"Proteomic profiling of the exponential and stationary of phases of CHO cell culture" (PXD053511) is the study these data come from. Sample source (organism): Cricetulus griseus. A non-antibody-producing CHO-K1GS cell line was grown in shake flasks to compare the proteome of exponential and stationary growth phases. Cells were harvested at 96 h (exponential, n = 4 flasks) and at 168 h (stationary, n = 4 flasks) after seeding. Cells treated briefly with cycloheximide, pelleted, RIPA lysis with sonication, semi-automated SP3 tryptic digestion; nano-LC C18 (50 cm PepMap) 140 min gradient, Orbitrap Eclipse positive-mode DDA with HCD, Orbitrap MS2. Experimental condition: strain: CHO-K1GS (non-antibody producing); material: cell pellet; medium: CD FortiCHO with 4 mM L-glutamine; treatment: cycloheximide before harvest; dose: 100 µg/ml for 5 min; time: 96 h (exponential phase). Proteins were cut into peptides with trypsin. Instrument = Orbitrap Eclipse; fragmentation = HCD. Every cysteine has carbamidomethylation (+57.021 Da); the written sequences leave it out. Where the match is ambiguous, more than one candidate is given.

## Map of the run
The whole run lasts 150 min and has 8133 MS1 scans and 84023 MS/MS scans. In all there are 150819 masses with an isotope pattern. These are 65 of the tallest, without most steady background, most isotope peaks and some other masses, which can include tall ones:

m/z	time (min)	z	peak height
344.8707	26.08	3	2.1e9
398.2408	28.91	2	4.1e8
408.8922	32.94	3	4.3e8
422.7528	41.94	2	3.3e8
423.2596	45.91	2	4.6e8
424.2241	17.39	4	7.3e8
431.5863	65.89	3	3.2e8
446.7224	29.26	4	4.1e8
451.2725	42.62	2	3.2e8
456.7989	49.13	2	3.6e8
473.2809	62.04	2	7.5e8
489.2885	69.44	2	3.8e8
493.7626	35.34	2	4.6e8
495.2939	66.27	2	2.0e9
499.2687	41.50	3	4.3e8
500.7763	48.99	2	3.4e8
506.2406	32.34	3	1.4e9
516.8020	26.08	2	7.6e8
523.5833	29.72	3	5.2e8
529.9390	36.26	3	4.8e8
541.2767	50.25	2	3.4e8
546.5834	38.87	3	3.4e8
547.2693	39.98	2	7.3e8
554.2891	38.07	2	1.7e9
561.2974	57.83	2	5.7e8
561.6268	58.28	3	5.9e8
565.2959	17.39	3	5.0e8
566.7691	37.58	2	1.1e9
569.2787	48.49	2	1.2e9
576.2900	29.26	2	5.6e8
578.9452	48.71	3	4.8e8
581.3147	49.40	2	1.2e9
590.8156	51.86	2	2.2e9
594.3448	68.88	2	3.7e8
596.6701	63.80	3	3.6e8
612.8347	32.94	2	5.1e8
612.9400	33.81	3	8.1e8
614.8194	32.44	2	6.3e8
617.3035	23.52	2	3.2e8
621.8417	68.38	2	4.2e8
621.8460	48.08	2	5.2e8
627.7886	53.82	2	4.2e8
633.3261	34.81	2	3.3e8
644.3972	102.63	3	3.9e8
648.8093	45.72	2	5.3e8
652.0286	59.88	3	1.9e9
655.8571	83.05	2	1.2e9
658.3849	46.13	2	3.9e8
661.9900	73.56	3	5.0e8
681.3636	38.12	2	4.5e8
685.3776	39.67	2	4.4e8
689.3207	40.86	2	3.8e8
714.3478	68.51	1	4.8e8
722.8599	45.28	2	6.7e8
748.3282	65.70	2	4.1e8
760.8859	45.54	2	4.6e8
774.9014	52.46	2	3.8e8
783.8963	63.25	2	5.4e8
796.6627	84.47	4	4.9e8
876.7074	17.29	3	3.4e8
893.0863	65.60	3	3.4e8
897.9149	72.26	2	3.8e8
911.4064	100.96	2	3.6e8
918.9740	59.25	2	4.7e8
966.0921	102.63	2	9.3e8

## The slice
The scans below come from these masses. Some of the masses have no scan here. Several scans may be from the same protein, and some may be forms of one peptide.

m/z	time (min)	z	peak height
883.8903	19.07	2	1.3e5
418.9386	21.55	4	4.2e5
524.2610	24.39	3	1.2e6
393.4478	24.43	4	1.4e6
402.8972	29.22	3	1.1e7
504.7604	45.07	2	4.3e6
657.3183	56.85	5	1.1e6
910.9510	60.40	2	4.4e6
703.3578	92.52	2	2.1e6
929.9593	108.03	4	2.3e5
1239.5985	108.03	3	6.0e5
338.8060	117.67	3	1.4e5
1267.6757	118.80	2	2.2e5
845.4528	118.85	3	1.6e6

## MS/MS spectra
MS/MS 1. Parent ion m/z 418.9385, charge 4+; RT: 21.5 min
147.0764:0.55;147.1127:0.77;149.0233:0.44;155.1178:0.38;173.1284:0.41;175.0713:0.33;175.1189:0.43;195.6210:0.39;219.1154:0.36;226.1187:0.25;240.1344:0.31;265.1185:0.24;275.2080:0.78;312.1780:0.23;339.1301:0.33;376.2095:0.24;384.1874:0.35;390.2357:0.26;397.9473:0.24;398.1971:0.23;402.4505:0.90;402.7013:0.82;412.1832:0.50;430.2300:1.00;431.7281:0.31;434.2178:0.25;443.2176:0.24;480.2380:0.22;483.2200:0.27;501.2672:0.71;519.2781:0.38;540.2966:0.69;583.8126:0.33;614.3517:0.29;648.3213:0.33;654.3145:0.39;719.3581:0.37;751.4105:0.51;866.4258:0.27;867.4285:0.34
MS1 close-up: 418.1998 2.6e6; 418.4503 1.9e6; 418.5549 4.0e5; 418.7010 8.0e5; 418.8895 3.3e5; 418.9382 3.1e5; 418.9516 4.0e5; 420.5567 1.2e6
Identified fragments: y1 (175.1189); y2 (312.1780); y3 (443.2176); y5 (654.3145); a2 (265.1185)
Leading candidate: YENPHYQSPNMHR (likely, 80%); else something unlisted (unlikely, 20%)

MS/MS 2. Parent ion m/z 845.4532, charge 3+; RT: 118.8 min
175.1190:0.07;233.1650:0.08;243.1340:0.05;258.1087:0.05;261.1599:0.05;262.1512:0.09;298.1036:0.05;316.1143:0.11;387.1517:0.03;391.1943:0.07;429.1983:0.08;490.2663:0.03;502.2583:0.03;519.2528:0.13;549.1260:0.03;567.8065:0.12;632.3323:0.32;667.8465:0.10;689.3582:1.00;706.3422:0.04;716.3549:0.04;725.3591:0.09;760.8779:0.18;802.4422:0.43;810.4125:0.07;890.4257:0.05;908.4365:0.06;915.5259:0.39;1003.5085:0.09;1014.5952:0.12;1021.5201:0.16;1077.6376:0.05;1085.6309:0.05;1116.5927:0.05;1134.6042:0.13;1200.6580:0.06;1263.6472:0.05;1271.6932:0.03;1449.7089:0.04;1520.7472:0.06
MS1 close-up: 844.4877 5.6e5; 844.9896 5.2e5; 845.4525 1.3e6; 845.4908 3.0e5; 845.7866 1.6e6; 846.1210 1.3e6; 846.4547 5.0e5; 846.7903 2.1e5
Identified fragments: y1 (175.1190); y2 (262.1512); y3 (391.1943); y4 (519.2528); y5 (632.3323); y6 (689.3582); y7 (802.4422); y8 (915.5259); y9 (1014.5952); y10 (1085.6309); y11 (1200.6580); y12 (1271.6932); b2 (261.1599); b5 (490.2663); b7 (706.3422); b9 (908.4365); b10 (1021.5201); b11 (1134.6042); b12 (1263.6472); b14 (1449.7089); b15 (1520.7472); b9-H2O (890.4257); b10-H2O (1003.5085); b11-H2O (1116.5927); a2 (233.1650); internal LE (243.1340); internal QE (258.1087); internal EAD-H2O (298.1036); internal EAD (316.1143); internal EADA (387.1517); internal LEAD (429.1983)
Leading candidate: FLGATTDTTLLEADAVLLGLQESR (confident, 99%)

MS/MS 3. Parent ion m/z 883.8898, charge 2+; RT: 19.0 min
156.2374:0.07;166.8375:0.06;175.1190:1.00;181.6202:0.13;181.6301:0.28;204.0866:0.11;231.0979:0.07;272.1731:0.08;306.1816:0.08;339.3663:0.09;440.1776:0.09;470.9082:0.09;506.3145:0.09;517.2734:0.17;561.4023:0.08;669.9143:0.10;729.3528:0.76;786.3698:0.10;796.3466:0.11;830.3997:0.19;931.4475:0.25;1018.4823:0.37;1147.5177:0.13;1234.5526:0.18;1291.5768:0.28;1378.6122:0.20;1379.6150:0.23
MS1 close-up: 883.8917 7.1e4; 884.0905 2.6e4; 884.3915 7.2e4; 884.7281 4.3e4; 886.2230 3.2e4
Identified fragments: y1 (175.1190); y2 (272.1731); y5 (517.2734); y7 (729.3528); y8 (830.3997); y9 (931.4475); y10 (1018.4823); y11 (1147.5177); y12 (1234.5526); y13 (1291.5768); y14 (1378.6122); y16-NH3²⁺ (796.3466); internal TE (231.0979); y14 13C (1379.6150)
Leading candidate: ASTESGSESTTPDSSAPR (confident, 99%)

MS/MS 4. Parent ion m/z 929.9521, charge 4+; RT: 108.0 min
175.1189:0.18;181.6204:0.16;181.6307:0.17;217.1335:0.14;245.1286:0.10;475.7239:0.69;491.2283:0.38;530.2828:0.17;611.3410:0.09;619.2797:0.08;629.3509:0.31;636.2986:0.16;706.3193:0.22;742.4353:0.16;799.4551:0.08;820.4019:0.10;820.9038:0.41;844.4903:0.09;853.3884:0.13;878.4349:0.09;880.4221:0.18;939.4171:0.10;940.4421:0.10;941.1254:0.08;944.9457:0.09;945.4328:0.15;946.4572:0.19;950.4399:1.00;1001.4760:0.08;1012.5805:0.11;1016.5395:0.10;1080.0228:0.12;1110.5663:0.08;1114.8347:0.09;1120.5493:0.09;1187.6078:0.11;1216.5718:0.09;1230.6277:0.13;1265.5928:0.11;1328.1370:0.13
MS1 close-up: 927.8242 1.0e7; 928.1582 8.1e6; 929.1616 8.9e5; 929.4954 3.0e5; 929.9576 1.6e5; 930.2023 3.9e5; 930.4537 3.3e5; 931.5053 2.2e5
Identified fragments: y4 (491.2283); y5 (619.2797); y6 (706.3193); y7 (853.3884); y8 (950.4399); y8²⁺ (475.7239); y10 (1120.5493); y19²⁺ (1001.4760); y24²⁺ (1265.5928); y27³⁺ (946.4572); b6 (636.2986); b8 (880.4221); b11 (1187.6078); internal FP-CO (217.1335); internal FP (245.1286)
Leading candidate: SSSLNFPFPPLPAMTQLPGHSSDTSGLPFSQPSCK (probable, 90%)

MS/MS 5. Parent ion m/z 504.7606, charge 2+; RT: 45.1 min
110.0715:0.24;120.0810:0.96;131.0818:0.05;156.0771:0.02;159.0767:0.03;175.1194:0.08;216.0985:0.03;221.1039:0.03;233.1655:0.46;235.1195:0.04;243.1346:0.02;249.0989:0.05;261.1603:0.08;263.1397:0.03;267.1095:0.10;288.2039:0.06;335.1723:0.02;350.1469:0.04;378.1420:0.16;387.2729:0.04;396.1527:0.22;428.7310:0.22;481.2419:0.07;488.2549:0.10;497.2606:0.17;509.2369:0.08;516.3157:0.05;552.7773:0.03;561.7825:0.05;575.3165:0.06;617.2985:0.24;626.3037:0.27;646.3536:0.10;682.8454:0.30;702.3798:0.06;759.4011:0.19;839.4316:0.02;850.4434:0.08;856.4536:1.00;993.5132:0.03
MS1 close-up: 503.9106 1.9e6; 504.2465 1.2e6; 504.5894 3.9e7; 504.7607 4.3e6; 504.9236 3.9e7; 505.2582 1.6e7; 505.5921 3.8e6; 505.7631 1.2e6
Identified fragments: y1 (175.1194); y5 (575.3165); y6 (646.3536); y8 (850.4434); b2 (159.0767); b3 (216.0985); a2 (131.0818); immonium F (120.0810)
Leading candidate: SAGFASALER (confident, 98%)
Probably co-isolated: FLEEHPGGEEVLR, 3+, precursor 504.59. Ions: b2 (261.1603); y2 (288.2039); y3 (387.2729); y4 (516.3157); y6 (702.3798); y7 (759.4011); y8 (856.4536); y9 (993.5132)

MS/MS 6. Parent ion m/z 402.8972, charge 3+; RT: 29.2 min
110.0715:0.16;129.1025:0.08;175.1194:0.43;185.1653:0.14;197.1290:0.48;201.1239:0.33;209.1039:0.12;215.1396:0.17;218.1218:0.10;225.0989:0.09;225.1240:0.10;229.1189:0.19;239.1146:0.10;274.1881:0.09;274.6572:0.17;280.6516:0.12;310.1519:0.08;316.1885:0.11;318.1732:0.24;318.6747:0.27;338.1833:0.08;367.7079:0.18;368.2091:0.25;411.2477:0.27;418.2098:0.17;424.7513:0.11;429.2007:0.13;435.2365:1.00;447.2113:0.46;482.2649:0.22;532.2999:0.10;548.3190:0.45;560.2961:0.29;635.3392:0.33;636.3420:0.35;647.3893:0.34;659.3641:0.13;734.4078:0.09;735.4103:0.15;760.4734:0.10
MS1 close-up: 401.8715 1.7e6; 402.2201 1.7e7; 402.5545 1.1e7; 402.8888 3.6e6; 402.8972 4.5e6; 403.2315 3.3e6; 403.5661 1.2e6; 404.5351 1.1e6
Identified fragments: y1 (175.1194); y2 (338.1833); y3 (435.2365); y3²⁺ (218.1218); y4 (548.3190); y5 (647.3893); y6 (760.4734); b2 (209.1039); b3 (310.1519); b4 (447.2113); b5 (560.2961); b5²⁺ (280.6516); b6 (659.3641); y3-NH3 (418.2098); b4-H2O (429.2007); a5 (532.2999); internal HT (239.1146); immonium H (110.0715)
Leading candidate: AHTHIVIPYR (confident, 99%)

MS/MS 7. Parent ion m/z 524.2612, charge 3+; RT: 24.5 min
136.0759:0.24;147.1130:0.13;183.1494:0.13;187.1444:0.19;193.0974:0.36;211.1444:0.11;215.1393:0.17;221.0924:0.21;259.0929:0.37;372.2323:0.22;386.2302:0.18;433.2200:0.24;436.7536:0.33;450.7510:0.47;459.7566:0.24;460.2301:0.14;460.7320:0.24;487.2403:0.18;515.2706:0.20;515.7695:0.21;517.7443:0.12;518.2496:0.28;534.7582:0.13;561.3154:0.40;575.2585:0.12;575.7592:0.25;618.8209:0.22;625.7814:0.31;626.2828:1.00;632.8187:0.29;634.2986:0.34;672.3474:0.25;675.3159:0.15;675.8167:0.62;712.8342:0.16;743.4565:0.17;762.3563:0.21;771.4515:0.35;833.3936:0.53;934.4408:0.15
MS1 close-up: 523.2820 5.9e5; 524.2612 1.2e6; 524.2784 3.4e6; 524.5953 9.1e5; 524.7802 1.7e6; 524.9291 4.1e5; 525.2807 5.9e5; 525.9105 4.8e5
Identified fragments: y1 (147.1130); b2 (259.0929); b9²⁺ (534.7582); b11²⁺ (632.8187); b12²⁺ (712.8342)
Leading candidate: EEDRDRIPGPVCK (probable, 90%)

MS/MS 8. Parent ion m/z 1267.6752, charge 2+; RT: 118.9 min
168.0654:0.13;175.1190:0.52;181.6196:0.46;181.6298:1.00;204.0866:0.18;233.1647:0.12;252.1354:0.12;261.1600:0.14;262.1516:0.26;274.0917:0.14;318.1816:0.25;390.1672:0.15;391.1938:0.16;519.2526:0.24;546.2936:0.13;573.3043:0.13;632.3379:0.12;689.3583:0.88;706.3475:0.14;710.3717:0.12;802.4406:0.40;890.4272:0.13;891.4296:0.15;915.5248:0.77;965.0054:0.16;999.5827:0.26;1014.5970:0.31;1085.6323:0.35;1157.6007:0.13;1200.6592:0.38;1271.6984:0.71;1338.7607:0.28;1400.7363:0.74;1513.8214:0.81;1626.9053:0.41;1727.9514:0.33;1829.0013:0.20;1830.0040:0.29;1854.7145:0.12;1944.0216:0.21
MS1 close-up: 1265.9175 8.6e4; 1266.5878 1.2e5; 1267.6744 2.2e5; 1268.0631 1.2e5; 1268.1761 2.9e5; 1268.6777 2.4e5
Same neutral mass as scan 2, at another charge and at about the same time. Shared peaks include scan 2's y5, y6, y7, y8, y9, y10, y11 and y12.
Identified fragments: y1 (175.1190); y2 (262.1516); y3 (391.1938); y4 (519.2526); y5 (632.3379); y6 (689.3583); y7 (802.4406); y8 (915.5248); y9 (1014.5970); y10 (1085.6323); y11 (1200.6592); y12 (1271.6984); y13 (1400.7363); y14 (1513.8214); y15 (1626.9053); y16 (1727.9514); y17 (1829.0013); y18 (1944.0216); b2 (261.1600); b3 (318.1816); b7 (706.3475); b6-H2O (573.3043); b9-H2O (890.4272); a2 (233.1647); b9-H2O 13C (891.4296); y17 13C (1830.0040)
Leading candidate: FLGATTDTTLLEADAVLLGLQESR (confident, 99%)

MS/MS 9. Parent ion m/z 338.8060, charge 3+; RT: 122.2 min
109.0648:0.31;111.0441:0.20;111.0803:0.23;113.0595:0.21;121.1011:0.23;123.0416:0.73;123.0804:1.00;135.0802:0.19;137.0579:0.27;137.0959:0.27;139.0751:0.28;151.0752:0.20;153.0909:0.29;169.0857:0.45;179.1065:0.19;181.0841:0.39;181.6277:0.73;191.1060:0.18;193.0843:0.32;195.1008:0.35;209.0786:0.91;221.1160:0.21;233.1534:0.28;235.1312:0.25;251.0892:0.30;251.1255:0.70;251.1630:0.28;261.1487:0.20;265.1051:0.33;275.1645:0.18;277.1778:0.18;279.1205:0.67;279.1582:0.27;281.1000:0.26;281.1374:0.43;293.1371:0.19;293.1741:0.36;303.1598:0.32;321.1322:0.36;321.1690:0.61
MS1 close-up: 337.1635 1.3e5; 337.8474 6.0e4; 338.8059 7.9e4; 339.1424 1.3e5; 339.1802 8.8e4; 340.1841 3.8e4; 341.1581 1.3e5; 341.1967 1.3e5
Identified fragments: nothing assigned
Leading candidate: no reliable match

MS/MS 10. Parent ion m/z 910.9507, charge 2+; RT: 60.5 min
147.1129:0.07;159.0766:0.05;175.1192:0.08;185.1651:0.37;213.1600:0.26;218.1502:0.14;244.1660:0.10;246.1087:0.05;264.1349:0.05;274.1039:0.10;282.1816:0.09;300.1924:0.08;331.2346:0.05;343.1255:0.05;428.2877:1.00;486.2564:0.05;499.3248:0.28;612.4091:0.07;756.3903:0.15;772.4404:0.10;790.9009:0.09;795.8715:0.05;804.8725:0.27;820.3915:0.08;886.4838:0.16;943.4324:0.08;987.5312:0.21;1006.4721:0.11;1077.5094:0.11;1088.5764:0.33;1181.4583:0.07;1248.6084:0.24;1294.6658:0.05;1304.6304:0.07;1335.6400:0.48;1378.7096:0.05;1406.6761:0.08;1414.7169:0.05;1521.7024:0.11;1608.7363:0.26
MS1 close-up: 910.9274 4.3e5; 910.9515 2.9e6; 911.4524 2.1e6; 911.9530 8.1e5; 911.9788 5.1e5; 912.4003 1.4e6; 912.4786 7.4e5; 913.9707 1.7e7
Identified fragments: y1 (147.1129); y2 (218.1502); y3 (331.2346); y4 (428.2877); y5 (499.3248); y6 (612.4091); y7 (772.4404); y14 (1521.7024); y15 (1608.7363); y15²⁺ (804.8725); b2 (213.1600); b3 (300.1924); y15-H2O²⁺ (795.8715); b3-H2O (282.1816); a2 (185.1651); internal AS (159.0766)
Leading candidate: IVSNASCTTDCLAPLAK (confident, 99%)
Probably co-isolated: VETSVNLAWTAGSNNTR, 2+, precursor 910.45. Ions: y1 (175.1192); y8 (820.3915); y9 (1006.4721); y10 (1077.5094); y12 (1304.6304)

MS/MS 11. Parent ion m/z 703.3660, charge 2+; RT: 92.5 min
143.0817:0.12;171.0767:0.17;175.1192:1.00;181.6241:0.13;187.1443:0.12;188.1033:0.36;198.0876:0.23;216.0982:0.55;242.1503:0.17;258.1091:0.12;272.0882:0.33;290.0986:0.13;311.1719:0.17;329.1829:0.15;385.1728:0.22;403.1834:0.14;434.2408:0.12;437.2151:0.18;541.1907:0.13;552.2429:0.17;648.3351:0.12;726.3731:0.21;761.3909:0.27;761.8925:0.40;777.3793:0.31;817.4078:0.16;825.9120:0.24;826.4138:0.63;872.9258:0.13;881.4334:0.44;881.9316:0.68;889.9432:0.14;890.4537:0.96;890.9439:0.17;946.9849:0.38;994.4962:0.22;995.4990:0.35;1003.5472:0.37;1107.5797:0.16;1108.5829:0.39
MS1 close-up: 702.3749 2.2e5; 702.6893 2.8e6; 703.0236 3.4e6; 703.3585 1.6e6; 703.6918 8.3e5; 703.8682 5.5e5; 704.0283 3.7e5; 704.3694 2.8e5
Identified fragments: y3 (434.2408); y5 (648.3351); y6 (777.3793); y8 (1003.5472); b3 (290.0986); b4 (403.1834); b3-H2O (272.0882); b4-H2O (385.1728)
Leading candidate: DSSLLLEDVTWK (confident, 99%)
Probably co-isolated: NTLQEANDILSNLKDFDR, 3+, precursor 702.69. Ions: y1 (175.1192); b2 (216.0982); b3 (329.1829); y3 (437.2151); y4 (552.2429); y8 (994.4962); y9 (1107.5797)

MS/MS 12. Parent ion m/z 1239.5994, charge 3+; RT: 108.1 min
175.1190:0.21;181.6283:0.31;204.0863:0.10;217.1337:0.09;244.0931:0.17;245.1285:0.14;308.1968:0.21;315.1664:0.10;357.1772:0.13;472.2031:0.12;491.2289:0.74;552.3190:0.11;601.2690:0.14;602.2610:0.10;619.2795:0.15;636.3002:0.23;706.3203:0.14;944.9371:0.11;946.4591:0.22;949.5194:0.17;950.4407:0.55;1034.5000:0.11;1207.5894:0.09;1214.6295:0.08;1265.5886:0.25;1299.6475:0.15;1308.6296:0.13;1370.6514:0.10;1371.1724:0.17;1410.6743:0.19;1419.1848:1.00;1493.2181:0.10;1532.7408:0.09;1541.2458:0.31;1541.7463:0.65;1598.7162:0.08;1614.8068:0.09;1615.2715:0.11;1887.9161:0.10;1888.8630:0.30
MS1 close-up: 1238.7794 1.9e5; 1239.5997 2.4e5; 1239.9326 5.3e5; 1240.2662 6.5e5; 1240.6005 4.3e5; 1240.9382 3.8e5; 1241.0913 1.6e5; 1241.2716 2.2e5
Same neutral mass as scan 4, in a different charge state and at about the same time. Recurring here: that scan's b6, y4, y6, y8 and y24²⁺.
Identified fragments: y4 (491.2289); y6 (706.3203); y8 (950.4407); y11 (1207.5894); y12 (1308.6296); y18 (1888.8630); y18²⁺ (944.9371); y24²⁺ (1265.5886); y26²⁺ (1370.6514); y27²⁺ (1419.1848); y29²⁺ (1541.2458); b6 (636.3002); y5-NH3 (602.2610); y27-NH3²⁺ (1410.6743); y29-NH3²⁺ (1532.7408); b3-H2O (244.0931); b4-H2O (357.1772); b5-NH3 (472.2031); internal FP-CO (217.1337); internal FP (245.1285); internal PPL (308.1968); internal SLN (315.1664); internal PFPPL (552.3190); y29²⁺ 13C (1541.7463)
Leading candidate: SSSLNFPFPPLPAMTQLPGHSSDTSGLPFSQPSCK (probable, 90%)

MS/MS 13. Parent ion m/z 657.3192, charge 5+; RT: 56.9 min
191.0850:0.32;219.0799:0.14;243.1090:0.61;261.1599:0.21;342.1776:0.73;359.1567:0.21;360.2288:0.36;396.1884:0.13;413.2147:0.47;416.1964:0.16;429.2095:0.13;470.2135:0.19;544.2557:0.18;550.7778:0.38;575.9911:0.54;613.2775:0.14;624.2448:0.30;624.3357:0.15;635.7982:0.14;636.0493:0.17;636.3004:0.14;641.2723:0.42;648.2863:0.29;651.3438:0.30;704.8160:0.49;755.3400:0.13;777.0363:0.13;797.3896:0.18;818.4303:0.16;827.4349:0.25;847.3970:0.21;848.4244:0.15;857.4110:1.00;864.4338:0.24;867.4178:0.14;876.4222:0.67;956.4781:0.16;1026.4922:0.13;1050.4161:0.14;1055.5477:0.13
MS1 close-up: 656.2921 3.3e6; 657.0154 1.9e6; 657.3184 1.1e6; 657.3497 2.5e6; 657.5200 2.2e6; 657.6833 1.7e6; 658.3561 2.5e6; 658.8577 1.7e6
Identified fragments: y12²⁺ (704.8160); y12³⁺ (470.2135); y13²⁺ (755.3400); y22³⁺ (847.3970); b7-H2O (624.3357)
Leading candidate: LPTTAASTPDAVDKYLETPGDENEHAHFQK (possible, 60%); else something unlisted (possible, 40%)

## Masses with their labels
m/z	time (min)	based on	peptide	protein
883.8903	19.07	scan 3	ASTESGSESTTPDSSAPR	Mrps28
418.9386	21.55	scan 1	YENPHYQSPNMHR (uncertain)	Brix1, if the peptide is right
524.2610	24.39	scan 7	EEDRDRIPGPVCK	Brix1
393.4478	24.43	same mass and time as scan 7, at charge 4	EEDRDRIPGPVCK	Brix1
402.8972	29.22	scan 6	AHTHIVIPYR	App
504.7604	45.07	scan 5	SAGFASALER	Mrps28
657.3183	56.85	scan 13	LPTTAASTPDAVDKYLETPGDENEHAHFQK (uncertain)	App, if the peptide is right
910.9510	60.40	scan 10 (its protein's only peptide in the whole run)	IVSNASCTTDCLAPLAK	glyceraldehyde-3-phosphate dehydrogenase (phosphorylating) (G3HZA8) (rests on one peptide)
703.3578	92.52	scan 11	DSSLLLEDVTWK	Pdpr
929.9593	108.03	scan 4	SSSLNFPFPPLPAMTQLPGHSSDTSGLPFSQPSCK	Ccnt1
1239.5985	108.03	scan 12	SSSLNFPFPPLPAMTQLPGHSSDTSGLPFSQPSCK	Ccnt1
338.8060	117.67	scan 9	not assigned	-
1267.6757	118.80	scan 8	FLGATTDTTLLEADAVLLGLQESR	Mrps28
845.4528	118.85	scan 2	FLGATTDTTLLEADAVLLGLQESR	Mrps28

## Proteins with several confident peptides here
- Scans 2, 3, 5 and 8: 3 peptides of 28S ribosomal protein S28, mitochondrial isoform X2 (Mrps28, A0A8C2MIG0). These scans cover residues 29-46, 49-58 and 152-175 of its 186 residues.